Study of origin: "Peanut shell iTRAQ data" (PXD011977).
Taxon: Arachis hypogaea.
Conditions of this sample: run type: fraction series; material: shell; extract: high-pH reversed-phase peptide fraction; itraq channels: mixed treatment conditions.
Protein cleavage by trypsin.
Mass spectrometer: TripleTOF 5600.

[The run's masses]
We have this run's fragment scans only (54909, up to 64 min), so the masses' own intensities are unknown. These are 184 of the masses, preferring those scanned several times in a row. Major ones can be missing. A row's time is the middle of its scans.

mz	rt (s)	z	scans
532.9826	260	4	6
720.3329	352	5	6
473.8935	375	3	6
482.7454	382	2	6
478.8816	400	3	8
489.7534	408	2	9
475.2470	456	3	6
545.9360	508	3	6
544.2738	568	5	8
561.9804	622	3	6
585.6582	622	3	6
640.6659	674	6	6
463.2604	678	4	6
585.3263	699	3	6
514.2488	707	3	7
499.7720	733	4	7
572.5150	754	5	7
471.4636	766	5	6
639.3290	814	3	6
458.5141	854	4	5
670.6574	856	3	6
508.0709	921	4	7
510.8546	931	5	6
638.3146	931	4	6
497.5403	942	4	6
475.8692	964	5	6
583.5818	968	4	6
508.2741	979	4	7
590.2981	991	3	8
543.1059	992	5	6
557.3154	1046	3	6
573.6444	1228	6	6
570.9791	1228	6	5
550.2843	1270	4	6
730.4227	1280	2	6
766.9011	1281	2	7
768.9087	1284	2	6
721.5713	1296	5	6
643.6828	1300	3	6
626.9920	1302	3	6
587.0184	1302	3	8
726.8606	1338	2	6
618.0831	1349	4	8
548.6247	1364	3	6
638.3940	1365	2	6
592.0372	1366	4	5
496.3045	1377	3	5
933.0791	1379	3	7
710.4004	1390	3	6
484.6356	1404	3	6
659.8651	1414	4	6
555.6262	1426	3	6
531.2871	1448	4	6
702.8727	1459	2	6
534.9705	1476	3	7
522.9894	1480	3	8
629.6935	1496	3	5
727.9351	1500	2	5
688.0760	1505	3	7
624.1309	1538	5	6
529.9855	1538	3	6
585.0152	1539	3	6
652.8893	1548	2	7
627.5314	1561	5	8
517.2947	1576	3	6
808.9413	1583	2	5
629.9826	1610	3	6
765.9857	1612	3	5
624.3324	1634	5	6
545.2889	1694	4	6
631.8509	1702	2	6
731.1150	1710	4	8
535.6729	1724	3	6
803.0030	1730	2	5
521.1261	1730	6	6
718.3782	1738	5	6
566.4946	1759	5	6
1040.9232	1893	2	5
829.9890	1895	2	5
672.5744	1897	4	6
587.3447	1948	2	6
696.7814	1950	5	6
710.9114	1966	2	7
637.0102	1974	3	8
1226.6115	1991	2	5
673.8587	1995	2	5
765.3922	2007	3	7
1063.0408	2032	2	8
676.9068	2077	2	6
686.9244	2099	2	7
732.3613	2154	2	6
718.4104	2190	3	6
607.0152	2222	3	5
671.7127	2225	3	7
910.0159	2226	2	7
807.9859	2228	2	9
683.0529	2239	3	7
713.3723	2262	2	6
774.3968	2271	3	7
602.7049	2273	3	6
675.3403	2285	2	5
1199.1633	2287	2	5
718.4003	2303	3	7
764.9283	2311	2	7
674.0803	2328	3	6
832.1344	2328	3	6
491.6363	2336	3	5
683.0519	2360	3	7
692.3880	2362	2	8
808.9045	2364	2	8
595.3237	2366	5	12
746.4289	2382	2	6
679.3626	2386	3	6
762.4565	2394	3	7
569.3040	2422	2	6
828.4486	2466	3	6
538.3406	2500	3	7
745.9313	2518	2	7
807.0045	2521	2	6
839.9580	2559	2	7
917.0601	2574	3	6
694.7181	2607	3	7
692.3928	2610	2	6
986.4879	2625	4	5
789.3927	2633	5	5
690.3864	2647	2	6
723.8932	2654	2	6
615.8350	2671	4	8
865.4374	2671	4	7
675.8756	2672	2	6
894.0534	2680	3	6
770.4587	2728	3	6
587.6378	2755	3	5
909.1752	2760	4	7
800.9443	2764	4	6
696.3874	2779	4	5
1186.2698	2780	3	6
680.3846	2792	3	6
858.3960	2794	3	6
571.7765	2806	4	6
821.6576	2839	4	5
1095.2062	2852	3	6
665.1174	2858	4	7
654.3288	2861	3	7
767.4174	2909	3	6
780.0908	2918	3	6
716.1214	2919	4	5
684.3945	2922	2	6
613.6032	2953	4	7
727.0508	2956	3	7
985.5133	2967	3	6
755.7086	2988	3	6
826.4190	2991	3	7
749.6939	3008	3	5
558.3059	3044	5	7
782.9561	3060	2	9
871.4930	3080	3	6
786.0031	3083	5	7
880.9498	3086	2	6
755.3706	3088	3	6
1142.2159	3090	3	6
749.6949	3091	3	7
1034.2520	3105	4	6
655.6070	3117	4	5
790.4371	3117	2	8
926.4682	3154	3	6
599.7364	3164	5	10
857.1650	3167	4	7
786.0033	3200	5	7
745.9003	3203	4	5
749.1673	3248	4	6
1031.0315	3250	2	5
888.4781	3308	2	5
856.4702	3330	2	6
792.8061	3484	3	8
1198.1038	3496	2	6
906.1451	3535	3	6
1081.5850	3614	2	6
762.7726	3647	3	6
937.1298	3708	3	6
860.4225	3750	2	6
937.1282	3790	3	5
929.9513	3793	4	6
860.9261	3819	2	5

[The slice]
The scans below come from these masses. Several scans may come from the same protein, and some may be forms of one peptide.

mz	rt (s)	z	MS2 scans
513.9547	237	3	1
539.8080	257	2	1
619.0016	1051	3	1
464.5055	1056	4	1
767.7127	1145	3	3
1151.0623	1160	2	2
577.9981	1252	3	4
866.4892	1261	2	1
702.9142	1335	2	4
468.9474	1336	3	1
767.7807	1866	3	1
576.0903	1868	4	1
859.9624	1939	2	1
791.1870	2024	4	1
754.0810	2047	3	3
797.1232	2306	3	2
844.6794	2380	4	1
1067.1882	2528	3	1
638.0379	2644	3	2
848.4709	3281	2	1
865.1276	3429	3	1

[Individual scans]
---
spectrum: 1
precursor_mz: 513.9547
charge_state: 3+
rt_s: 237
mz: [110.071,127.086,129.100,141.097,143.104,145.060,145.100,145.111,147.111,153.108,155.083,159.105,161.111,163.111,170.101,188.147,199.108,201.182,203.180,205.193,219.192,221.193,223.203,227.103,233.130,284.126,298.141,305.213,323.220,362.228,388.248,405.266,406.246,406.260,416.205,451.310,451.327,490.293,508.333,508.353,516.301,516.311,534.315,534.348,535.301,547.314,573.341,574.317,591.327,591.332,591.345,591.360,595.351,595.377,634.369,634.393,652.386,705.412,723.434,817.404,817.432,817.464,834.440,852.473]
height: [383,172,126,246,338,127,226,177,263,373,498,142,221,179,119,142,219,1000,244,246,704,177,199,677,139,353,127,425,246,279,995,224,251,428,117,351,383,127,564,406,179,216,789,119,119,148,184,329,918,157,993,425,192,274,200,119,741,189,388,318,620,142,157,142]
Peptide matches:
1. (+304.21)-TQGPEAGSGK(+304.21) [confident]
Annotated peaks:
internal GPE 284.126
internal PEA 298.141
cleaved tag 305.213
b1 406.260
y1 451.310
y2 508.333
b2-H2O 516.311
b2 534.315
b3-H2O 573.341
b3-NH3 574.317
b3 591.345
y3 595.377
y4-H2O 634.393
y4 652.386
y5-H2O 705.412
y5 723.434
b5 817.432
y6 852.473

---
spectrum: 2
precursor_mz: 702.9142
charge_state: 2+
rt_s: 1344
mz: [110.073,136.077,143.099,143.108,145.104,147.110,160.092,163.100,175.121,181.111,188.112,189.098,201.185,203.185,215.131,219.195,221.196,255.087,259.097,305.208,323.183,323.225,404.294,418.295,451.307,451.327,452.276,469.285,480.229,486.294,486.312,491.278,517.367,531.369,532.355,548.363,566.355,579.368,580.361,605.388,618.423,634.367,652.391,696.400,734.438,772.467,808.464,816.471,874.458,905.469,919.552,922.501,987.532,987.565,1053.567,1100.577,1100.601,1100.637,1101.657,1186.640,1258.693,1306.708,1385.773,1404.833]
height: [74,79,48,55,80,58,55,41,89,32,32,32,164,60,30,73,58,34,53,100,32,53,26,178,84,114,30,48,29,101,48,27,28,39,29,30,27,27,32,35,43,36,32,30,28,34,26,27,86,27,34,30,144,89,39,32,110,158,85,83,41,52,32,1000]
Peptide matches:
1. (+304.21)-LLSATEPTLR [fairly confident]
Annotated peaks:
y1 175.121
b1 418.295
y4-NH3 469.285
y4 486.312
b3 618.423
y8 874.458
b6 919.552
y9 987.532

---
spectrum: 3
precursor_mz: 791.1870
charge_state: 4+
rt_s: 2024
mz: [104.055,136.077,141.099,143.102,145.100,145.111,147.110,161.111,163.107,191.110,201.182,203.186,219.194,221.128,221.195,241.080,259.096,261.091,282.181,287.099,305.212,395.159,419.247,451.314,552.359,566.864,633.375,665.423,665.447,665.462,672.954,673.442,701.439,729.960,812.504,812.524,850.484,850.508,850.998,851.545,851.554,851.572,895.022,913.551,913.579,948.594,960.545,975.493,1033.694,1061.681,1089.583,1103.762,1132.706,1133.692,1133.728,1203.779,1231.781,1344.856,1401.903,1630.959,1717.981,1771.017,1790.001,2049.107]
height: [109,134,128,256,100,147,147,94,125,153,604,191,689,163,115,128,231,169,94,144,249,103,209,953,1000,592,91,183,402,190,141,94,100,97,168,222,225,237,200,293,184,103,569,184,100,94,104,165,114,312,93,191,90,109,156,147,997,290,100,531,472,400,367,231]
Peptide matches:
1. (+304.21)-NK(+304.21)PLAVIGGGDSAMEEATFLTK(+304.21) [confident]
Annotated peaks:
imm M 104.055
internal PLA 282.181
internal GGGD 287.099
cleaved tag 305.212
b1 419.247
y1 451.314
y2 552.359
b5++ 566.864
y3 665.447
b7++ 672.954
b8++ 701.439
b9++ 729.960
y4 812.524
b12-H2O++ 850.508
b12-NH3++ 850.998
b2 851.554
b13++ 895.022
y5 913.579
b3 948.594
b14++ 960.545
a4 1033.694
b4 1061.681
b16++ 1089.583
b5 1132.706
b6 1231.781
b7 1344.856
b8 1401.903
b11 1630.959
b12 1717.981
b13-H2O 1771.017
b15 2049.107

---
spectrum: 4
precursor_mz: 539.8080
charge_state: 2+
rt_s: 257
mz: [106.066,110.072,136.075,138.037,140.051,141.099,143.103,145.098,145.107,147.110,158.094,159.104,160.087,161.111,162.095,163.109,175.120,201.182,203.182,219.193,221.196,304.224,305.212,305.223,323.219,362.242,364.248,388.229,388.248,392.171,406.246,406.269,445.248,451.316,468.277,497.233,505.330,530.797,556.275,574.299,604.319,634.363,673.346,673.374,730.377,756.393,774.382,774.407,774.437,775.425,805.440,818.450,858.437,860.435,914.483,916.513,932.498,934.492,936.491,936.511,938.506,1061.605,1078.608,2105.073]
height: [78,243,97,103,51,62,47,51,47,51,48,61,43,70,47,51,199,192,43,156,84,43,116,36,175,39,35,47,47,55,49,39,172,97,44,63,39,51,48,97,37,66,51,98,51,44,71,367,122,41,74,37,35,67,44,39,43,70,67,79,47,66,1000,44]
Peptide matches:
1. (+304.21)-TVEGNVR [confident]
Annotated peaks:
y1-NH3 158.094
y1 175.120
cleaved tag 305.212
y3 388.229
y4 445.248
b2 505.330
precursor-H2O++ 530.797
y5-H2O 556.275
y5 574.299
b3 634.363
y6 673.374
b5 805.440

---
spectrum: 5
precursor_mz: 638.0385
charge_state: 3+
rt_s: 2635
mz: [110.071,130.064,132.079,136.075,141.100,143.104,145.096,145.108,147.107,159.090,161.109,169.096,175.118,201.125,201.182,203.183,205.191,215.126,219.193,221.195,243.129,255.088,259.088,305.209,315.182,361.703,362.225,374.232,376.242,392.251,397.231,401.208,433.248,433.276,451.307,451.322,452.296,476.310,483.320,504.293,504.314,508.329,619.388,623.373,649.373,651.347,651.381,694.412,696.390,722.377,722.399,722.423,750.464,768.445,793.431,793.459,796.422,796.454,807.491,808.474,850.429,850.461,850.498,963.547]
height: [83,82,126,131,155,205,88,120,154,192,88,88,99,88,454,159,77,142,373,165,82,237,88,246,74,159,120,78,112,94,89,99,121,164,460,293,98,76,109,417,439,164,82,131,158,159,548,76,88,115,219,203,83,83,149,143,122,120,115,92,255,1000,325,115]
Peptide matches:
1. (+304.21)-GAAFAAGLAAGIWK(+304.21) [confident]
Annotated peaks:
imm W 159.090
b2 433.276
y1 451.322
a3 476.310
b3 504.314
y2-H2O 619.388
b4 651.381
y11-NH3++ 696.390
b5 722.423
b6 793.459
y4 807.491
b7 850.461
b8 963.547

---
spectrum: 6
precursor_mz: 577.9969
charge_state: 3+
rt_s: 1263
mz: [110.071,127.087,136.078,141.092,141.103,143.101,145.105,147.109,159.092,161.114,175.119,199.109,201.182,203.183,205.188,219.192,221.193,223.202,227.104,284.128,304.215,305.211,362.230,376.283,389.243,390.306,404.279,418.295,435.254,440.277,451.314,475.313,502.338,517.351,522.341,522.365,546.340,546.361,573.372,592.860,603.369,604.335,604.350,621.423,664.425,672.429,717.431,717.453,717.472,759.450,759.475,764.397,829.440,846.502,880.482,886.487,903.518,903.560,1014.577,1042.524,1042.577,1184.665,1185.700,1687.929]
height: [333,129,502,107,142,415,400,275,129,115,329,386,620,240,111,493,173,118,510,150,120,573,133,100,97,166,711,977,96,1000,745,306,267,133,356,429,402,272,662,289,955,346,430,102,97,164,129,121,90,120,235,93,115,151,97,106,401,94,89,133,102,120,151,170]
Peptide matches:
1. (+304.21)-LQGPEGSSVALTIR [confident]
Annotated peaks:
y1 175.119
cleaved tag 305.211
y3 389.243
a1 390.306
b1 418.295
y4 502.338
b2 546.361
y5 573.372
b3 603.369
y6 672.429
y7 759.475
y8 846.502
b6 886.487
y9 903.518
y10-H2O 1014.577

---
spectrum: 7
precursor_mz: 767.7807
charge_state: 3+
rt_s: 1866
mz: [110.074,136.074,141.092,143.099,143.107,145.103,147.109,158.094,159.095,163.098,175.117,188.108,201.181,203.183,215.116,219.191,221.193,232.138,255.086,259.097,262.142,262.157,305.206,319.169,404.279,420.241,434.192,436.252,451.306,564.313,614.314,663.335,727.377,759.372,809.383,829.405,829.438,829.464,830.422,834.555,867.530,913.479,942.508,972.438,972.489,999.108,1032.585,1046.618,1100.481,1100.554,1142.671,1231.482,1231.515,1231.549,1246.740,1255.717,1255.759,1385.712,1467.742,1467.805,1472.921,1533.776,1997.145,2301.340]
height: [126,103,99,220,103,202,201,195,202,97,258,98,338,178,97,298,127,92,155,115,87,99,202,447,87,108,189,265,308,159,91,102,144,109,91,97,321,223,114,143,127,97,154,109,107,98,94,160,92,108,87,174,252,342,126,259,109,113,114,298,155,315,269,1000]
Peptide matches:
1. (+304.21)-PK(+304.21)PDLSILPIVEESR [leaning]
Annotated peaks:
y1-NH3 158.094
y1 175.117
y7 829.438
b2 834.555
y8 942.508
b4 1046.618
b5-NH3 1142.671
b6 1246.740
y11 1255.717
y13 1467.805
b8 1472.921
precursor 2301.340

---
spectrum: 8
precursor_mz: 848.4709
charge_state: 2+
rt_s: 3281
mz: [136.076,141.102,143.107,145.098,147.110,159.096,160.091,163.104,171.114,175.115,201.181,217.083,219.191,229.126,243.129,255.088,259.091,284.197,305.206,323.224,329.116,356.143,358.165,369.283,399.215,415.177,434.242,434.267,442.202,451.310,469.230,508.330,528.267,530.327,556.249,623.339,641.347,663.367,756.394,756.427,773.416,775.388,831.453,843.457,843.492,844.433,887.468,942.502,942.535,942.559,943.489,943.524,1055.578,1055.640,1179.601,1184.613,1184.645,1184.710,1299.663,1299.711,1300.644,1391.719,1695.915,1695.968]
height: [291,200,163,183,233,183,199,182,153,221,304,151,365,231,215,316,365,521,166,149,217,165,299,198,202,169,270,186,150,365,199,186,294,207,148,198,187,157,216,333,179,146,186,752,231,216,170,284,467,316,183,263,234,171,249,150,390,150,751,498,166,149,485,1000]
Peptide matches:
1. LGLIDEIVSPEELLR [confident]
Annotated peaks:
b2 171.114
b3 284.197
internal PEE 356.143
internal PEEL 469.230
y4 530.327
b6-H2O 623.339
b6 641.347
y6 756.427
y7 843.457
y8 942.535
y10 1184.645
y11 1299.663

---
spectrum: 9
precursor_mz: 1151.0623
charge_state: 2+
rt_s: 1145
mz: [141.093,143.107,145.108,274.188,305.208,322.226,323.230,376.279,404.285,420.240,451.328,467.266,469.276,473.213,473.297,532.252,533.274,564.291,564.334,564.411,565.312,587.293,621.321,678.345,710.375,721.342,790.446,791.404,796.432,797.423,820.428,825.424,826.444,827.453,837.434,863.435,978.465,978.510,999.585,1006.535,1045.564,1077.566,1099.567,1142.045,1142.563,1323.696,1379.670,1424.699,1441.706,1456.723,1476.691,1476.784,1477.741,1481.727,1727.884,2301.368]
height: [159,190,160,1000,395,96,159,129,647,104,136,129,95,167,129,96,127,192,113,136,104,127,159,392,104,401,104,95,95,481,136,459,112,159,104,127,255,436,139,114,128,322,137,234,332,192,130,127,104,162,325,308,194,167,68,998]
Peptide matches:
1. (+304.21)-VC(+57.02)GGFPSNTVTGVSTSGDVR [confident]
Annotated peaks:
y2 274.188
a1 376.279
b1 404.285
y5 533.274
b3 621.321
b4 678.345
y7 721.342
a5 797.423
y8 820.428
b5 825.424
y11 1077.566
precursor-NH3++ 1142.563
y14 1379.670
b11 1424.699
b12 1481.727

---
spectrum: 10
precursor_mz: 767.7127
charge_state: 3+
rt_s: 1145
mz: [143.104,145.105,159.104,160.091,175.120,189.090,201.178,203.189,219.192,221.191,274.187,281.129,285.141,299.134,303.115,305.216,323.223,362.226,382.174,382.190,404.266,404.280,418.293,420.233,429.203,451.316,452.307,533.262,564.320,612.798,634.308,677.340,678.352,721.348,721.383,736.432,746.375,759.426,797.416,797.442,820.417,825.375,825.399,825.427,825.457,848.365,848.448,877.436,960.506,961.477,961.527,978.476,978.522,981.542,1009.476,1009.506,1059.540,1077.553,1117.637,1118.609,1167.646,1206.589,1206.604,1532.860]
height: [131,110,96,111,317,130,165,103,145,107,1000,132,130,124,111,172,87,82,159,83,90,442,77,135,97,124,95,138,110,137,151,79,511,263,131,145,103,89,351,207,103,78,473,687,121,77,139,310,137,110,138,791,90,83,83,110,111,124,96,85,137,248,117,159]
The same neutral mass as scan 9, in a different charge state and at about the same time. Recurring here: scan 9's b1, b4, b5, y2, y5, y7, y8 and y11.
Peptide matches:
1. (+304.21)-VC(+57.02)GGFPSNTVTGVSTSGDVR [confident]
Annotated peaks:
y1 175.120
y2 274.187
internal PSN 299.134
b1 404.280
y4-NH3 429.203
y5 533.262
b2 564.320
y6 634.308
b4 678.352
y7 721.348
y8 820.417
b5 825.427
y9 877.436
y10 978.476
b7 1009.506
y11-H2O 1059.540
y11 1077.553
b9-H2O 1206.589

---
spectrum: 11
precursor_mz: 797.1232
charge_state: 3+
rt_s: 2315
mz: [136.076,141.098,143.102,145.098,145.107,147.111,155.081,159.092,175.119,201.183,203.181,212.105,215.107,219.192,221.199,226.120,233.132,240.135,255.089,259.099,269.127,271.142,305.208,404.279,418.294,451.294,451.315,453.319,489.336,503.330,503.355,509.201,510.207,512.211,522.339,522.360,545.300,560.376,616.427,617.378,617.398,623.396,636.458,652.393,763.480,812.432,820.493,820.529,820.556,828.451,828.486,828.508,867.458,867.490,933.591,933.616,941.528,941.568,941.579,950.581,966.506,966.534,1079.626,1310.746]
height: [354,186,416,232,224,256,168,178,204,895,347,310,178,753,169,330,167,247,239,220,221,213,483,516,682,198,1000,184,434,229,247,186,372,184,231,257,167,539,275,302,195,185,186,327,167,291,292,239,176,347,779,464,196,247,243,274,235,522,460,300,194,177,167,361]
Peptide matches:
1. (+304.21)-LAAGPNIVGNVIVDETAK(+304.21) [confident]
Annotated peaks:
internal VGN 271.142
b1 418.294
y1 451.315
b2 489.336
y2 522.360
b3 560.376
b4 617.398
y3 623.396
b6 828.486
y5 867.458
b7 941.568
y6 966.534
y7 1079.626

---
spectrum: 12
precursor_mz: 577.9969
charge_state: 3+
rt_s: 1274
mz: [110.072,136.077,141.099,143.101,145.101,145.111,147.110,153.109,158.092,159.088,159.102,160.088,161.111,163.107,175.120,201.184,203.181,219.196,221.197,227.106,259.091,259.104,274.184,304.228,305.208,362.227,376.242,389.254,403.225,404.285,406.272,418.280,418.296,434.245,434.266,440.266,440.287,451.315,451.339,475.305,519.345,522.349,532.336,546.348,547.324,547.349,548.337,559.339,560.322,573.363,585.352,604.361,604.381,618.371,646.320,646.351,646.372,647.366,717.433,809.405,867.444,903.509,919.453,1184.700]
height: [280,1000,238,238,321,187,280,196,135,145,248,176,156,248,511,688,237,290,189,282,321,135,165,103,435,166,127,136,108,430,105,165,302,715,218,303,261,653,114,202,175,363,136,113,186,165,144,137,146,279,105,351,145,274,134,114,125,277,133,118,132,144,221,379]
Same precursor as scan 6 and at about the same time. Shared peaks include scan 6's b1, b2, y1, y3, y5 and y9.
Peptide matches:
1. (+304.21)-LQGPEGSSVALTIR [fairly confident]
Annotated peaks:
y1-NH3 158.092
y1 175.120
cleaved tag 305.208
y3 389.254
b1 418.296
b2 546.348
y5 573.363
b3-H2O 585.352
y9 903.509
Probably co-isolated: (+304.21)-ELAEDGYSGVEVR (3+, m/z 576.63): y2 274.184, y3 403.225, b3 618.371, y6 646.351, y7 809.405

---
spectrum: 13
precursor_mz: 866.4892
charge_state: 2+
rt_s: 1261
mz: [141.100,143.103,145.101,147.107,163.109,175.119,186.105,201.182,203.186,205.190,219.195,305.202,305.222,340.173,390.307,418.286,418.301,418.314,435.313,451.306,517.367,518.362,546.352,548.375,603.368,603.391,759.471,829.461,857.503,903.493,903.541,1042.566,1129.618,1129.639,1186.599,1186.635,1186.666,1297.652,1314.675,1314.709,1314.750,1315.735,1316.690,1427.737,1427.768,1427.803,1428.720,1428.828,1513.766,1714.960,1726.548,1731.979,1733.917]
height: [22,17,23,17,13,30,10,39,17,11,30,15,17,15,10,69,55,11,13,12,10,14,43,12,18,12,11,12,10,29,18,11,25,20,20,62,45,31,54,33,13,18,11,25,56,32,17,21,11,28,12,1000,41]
Same neutral mass as scan 6, at another charge and at about the same time. The peaks in common include that scan's b1, b2, b3, y1 and y7.
Peptide matches:
1. (+304.21)-LQGPEGSSVALTIR [fairly confident]
Annotated peaks:
y1 175.119
a1 390.307
b1 418.301
a2 518.362
b2 546.352
b3 603.368
y7 759.471
b5 829.461
precursor-H2O++ 857.503
y9 903.541
b8-H2O 1042.566
y11 1129.618
y12 1186.635
y13-NH3 1297.652
y13 1314.709
b12-NH3 1427.768
precursor 1731.979

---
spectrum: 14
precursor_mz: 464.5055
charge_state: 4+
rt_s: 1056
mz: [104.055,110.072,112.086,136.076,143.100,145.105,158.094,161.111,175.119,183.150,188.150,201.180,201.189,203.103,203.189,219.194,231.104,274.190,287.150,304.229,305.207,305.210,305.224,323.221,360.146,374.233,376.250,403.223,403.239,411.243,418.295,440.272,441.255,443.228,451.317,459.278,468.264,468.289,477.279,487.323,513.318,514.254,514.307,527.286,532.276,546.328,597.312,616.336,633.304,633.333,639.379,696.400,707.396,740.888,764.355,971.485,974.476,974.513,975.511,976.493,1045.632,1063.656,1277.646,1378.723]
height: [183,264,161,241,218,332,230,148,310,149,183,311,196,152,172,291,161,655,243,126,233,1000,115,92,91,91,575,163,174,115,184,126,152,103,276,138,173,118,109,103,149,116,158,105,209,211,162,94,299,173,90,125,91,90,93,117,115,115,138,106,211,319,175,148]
Peptide matches:
1. (+304.21)-ATTFRPIMTEEVR [fairly confident]
Annotated peaks:
imm M 104.055
imm R-NH3 112.086
y1-NH3 158.094
y1 175.119
y2 274.190
cleaved tag 305.210
b1 376.250
y3 403.223
b5++ 441.255
internal PIMT 443.228
y4-H2O 514.254
y4 532.276
b7++ 546.328
b4-H2O 707.396
y6 764.355
y8 974.513
y8 isotope 975.511
y10 1277.646
y11 1378.723

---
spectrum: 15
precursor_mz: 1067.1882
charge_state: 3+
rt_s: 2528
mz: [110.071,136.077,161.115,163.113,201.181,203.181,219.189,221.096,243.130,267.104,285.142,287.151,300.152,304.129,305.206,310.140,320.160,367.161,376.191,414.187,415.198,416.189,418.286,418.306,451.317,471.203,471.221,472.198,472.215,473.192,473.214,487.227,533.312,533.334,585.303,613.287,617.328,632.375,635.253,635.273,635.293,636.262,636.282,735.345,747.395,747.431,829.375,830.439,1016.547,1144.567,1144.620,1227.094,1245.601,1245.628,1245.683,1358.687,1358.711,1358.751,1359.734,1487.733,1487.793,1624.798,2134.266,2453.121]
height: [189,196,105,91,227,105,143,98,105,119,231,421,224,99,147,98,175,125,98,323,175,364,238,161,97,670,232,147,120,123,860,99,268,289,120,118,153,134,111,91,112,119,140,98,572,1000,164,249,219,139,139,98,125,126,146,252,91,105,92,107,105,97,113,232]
Peptide matches:
1. (+304.21)-IDVDPPDGFVSEHELTQWNVLQSNR [fairly confident]
Annotated peaks:
imm H 110.071
internal DPP 310.140
internal PPDG 367.161
y3 376.191
internal TQW 416.189
b1 418.286
y4-NH3 487.227
b2 533.312
y5 617.328
b4 747.431
y7 830.439
y8 1016.547
y9 1144.567
y21++ 1227.094
y10 1245.628
y11 1358.711
b10 1359.734
y12 1487.733
y13 1624.798
y21 2453.121

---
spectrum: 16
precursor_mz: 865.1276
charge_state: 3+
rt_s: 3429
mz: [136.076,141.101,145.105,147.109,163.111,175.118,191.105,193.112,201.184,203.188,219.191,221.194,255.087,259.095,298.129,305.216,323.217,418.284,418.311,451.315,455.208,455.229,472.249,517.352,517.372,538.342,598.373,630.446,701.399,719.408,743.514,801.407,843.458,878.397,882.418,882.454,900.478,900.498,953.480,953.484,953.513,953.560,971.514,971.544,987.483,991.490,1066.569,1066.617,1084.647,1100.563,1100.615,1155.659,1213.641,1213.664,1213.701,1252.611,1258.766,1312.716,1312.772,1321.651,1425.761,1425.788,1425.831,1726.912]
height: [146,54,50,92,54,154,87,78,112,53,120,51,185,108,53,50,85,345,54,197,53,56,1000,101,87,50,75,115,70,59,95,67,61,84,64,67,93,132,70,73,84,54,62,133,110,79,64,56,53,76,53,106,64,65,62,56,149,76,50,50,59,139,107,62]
Peptide matches:
1. (+304.21)-AQTNYALEGSVAIAGAAVQWLR [fairly confident]
Annotated peaks:
imm Y 136.076
y1 175.118
y5 701.399
b4 719.408
b5 882.454
y8 900.498
b6 953.513
y9 971.544
b7 1066.569
y10 1084.647
y21-H2O++ 1100.563
y11 1155.659
b10-H2O 1321.651
Probably co-isolated: (+304.21)-LVLLWTLDPAER (2+, m/z 865.50): y4 472.249, b3 630.446, y7 801.407, y8 987.483, b8 1258.766, y11 1312.716

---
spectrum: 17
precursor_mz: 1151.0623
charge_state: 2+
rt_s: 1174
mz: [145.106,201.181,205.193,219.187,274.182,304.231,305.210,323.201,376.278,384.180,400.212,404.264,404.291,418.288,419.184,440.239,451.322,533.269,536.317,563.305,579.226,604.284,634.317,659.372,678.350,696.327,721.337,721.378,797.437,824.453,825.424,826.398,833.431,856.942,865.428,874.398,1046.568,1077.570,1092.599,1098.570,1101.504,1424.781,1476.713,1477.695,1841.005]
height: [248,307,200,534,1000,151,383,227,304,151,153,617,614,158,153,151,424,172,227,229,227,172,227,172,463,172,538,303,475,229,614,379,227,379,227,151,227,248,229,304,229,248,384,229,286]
The same precursor as scan 9 and at about the same time. Recurring here: scan 9's b4, b5, y2, y5, y7 and y11.
Peptide matches:
1. (+304.21)-VC(+57.02)GGFPSNTVTGVSTSGDVR [fairly confident]
Annotated peaks:
y2 274.182
cleaved tag 305.210
y5 533.269
a2 536.317
y6 634.317
b4 678.350
y7 721.337
b5 825.424
y11 1077.570
y15 1476.713

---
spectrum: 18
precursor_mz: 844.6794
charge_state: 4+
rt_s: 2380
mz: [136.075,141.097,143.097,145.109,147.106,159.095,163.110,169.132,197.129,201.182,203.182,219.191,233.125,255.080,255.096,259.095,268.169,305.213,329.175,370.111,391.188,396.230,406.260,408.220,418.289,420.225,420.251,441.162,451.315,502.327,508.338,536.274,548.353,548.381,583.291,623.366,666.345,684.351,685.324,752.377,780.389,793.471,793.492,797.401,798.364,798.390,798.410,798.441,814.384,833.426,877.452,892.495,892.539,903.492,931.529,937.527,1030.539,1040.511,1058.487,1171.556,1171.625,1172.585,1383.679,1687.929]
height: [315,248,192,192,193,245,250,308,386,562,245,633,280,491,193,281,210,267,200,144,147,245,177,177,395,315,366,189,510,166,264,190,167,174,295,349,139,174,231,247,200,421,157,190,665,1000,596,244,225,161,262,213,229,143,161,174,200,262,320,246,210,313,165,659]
Peptide matches:
1. (+304.21)-DYTNPYLPVAQSAMEGSGQAVVGLDGK(+304.21) [fairly confident]
Annotated peaks:
imm Y 136.075
cleaved tag 305.213
y1 451.315
y2 508.338
y3 623.366
b3-H2O 666.345
b3 684.351
b4-H2O 780.389
y5 793.471
b4 798.390
y6 892.539

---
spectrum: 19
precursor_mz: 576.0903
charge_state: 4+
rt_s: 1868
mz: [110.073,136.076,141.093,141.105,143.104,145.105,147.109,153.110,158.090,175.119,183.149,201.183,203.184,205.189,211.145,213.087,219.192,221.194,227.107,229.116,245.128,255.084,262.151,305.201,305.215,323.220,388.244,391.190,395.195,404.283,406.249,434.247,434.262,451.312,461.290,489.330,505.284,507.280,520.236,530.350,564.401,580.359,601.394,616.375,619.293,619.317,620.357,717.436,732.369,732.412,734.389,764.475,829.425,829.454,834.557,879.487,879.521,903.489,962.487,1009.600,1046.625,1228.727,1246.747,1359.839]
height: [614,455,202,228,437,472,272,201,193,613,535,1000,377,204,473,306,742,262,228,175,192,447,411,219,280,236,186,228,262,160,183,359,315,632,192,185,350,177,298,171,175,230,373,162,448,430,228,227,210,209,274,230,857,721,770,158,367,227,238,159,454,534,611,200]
Peptide matches:
1. (+304.21)-PK(+304.21)PDLSILPIVEESR [confident]
Annotated peaks:
y1-NH3 158.090
y1 175.119
y2-NH3 245.128
y2 262.151
y3 391.190
y4 520.236
b5++ 580.359
y5 619.293
y6 732.369
y13++ 734.389
y7 829.454
b2 834.557
b4 1046.625
b6-H2O 1228.727
b6 1246.747
b7 1359.839

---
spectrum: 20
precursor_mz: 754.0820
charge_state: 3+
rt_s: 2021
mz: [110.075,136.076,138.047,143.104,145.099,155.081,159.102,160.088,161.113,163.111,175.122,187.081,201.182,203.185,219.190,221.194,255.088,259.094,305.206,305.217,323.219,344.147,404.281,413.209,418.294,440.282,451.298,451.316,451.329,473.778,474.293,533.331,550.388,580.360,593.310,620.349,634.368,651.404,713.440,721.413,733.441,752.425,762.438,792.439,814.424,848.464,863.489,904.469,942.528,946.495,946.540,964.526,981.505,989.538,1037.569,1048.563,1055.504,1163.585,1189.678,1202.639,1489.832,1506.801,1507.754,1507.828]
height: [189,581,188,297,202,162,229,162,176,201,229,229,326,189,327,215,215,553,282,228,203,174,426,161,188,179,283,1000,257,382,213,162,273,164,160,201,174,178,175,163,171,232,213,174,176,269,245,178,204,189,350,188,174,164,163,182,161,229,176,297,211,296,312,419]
Peptide matches:
1. (+304.21)-LSESAATLLQNN(+0.98)YVK(+304.21) [tentative]
2. (+304.21)-LSESAATLLQN(+0.98)NYVK(+304.21) [doubtful]
Annotated peaks under the best match:
imm Y 136.076
b1 418.294
y1 451.316
y2 550.388
b3 634.368
y3 713.440
b4 721.413
b5 792.439
b6 863.489
y5 942.528
b7 964.526

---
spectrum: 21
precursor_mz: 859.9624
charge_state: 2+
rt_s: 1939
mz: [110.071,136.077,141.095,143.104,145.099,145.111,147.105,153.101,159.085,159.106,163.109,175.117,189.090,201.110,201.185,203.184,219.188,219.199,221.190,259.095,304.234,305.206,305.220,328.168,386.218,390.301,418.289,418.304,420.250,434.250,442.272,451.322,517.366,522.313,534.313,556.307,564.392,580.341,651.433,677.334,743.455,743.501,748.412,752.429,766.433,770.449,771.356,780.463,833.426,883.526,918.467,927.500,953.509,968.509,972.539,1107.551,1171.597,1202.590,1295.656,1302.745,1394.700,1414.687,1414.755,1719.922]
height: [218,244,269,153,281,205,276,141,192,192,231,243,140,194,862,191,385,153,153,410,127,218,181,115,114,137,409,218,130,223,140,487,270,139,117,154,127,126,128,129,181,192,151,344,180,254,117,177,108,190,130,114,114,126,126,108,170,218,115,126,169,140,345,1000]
Peptide matches:
1. (+304.21)-IVSFSDWEK(+304.21) [fairly confident]
Annotated peaks:
a1 390.301
b1 418.304
y1 451.322
b2 517.366
y3 766.433
b6 953.509
y5 968.509
y7 1202.590

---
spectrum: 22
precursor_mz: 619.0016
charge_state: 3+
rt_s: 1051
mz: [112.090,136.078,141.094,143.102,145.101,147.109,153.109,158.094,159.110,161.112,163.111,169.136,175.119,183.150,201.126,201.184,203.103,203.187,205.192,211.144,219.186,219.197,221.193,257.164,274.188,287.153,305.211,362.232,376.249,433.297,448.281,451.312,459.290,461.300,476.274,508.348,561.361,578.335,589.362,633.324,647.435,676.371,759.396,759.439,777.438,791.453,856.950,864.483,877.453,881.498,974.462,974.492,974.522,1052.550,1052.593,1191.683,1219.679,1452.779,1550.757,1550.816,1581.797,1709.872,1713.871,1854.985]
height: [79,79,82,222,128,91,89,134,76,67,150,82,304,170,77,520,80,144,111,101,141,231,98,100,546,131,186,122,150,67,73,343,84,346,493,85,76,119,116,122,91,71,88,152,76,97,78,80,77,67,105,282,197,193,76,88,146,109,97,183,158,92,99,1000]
The same neutral mass as scan 14, in a different charge state and at about the same time. Recurring here: scan 14's b1, y1, y2 and y8.
Peptide matches:
1. (+304.21)-ATTFRPIMTEEVR [confident]
Annotated peaks:
y1-NH3 158.094
y1 175.119
y2-NH3 257.164
y2 274.188
cleaved tag 305.211
b1 376.249
b2-H2O 459.290
b3 578.335
y5 633.324
b5-NH3 864.483
y7 877.453
b5 881.498
y8 974.492
b10 1452.779
b11 1581.797

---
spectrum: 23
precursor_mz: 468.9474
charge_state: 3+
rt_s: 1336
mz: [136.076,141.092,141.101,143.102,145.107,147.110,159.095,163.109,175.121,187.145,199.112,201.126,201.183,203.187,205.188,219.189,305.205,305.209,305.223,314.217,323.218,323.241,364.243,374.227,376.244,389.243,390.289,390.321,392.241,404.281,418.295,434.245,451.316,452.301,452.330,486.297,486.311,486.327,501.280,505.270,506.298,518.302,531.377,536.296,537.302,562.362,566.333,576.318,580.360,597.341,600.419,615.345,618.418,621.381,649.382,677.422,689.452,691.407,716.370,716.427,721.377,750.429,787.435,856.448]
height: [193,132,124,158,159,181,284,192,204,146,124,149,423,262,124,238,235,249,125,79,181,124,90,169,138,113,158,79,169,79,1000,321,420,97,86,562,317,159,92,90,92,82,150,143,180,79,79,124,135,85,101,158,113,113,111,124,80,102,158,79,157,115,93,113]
The same neutral mass as scan 2, in a different charge state and at about the same time. Recurring here: that scan's b1, b3 and y1.
Peptide matches:
1. (+304.21)-LLSATEPTLR [confident]
Annotated peaks:
y1 175.121
b1 418.295
y4 486.297
b2 531.377
y5-H2O 597.341
y5 615.345
b3 618.418
b4 689.452
y7 787.435
y8-H2O 856.448

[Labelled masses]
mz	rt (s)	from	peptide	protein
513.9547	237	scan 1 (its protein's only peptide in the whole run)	(+304.21)-TQGPEAGSGK(+304.21)	Uncharacterized protein (A0A444WVW5) (rests on one peptide)
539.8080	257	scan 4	(+304.21)-TVEGNVR	Uncharacterized protein (A0A444YZV2)
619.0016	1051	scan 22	(+304.21)-ATTFRPIMTEEVR	glycerol kinase (A0A444XFP2)
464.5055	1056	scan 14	(+304.21)-ATTFRPIMTEEVR	glycerol kinase (A0A444XFP2)
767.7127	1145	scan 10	(+304.21)-VC(+57.02)GGFPSNTVTGVSTSGDVR	Basic 7S globulin (A0A444XQ96)
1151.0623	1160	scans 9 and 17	(+304.21)-VC(+57.02)GGFPSNTVTGVSTSGDVR	Basic 7S globulin (A0A444XQ96)
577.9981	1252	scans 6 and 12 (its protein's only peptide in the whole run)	(+304.21)-LQGPEGSSVALTIR	C-terminal processing peptidase (A0A444XR21) (rests on one peptide)
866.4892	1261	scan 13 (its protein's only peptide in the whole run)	(+304.21)-LQGPEGSSVALTIR	C-terminal processing peptidase (A0A444XR21) (rests on one peptide)
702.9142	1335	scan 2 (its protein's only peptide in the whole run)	(+304.21)-LLSATEPTLR	fumarylacetoacetase (A0A444ZCX7) (rests on one peptide)
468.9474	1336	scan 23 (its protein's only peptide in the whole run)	(+304.21)-LLSATEPTLR	fumarylacetoacetase (A0A444ZCX7) (rests on one peptide)
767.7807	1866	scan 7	(+304.21)-PK(+304.21)PDLSILPIVEESR (uncertain)	Uncharacterized protein (A0A444YZV2), if the peptide is right
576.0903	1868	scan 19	(+304.21)-PK(+304.21)PDLSILPIVEESR	Uncharacterized protein (A0A444YZV2)
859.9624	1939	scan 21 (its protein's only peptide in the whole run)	(+304.21)-IVSFSDWEK(+304.21)	NADPH:adrenodoxin oxidoreductase, mitochondrial (A0A445DXL1) (rests on one peptide)
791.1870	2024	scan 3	(+304.21)-NK(+304.21)PLAVIGGGDSAMEEATFLTK(+304.21)	Thioredoxin reductase (A0A444WV29)
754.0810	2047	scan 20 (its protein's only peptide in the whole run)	(+304.21)-LSESAATLLQNN(+0.98)YVK(+304.21) (uncertain)	DNA replication licensing factor MCM5 (A0A445EN43) (rests on one peptide)
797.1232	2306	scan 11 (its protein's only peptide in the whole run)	(+304.21)-LAAGPNIVGNVIVDETAK(+304.21)	mannose-1-phosphate guanylyltransferase (A0A445DQQ8) (rests on one peptide)
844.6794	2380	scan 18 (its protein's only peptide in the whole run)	(+304.21)-DYTNPYLPVAQSAMEGSGQAVVGLDGK(+304.21)	RRM domain-containing protein (A0A445CAT4) (rests on one peptide)
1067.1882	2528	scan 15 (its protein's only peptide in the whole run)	(+304.21)-IDVDPPDGFVSEHELTQWNVLQSNR	Calumenin (A0A444XUA9) (rests on one peptide)
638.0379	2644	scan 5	(+304.21)-GAAFAAGLAAGIWK(+304.21)	glycerol kinase (A0A444XFP2)
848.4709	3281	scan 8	LGLIDEIVSPEELLR	Uncharacterized protein (A0A444YZV2)
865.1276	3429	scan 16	(+304.21)-AQTNYALEGSVAIAGAAVQWLR	glycerol kinase (A0A444XFP2)

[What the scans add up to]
- Scans 4, 8 and 19: 3 peptides of Uncharacterized protein (Ahy_B05g074819, A0A444YZV2). These scans cover residues 178-192, 351-357 and 591-605 of its 725 residues. Scan 7 may belong here too.
- Scans 5, 14, 16 and 22: 3 peptides of glycerol kinase (Ahy_B09g095669, A0A444XFP2). These scans cover residues 307-328, 455-468 and 482-494 of its 518 residues.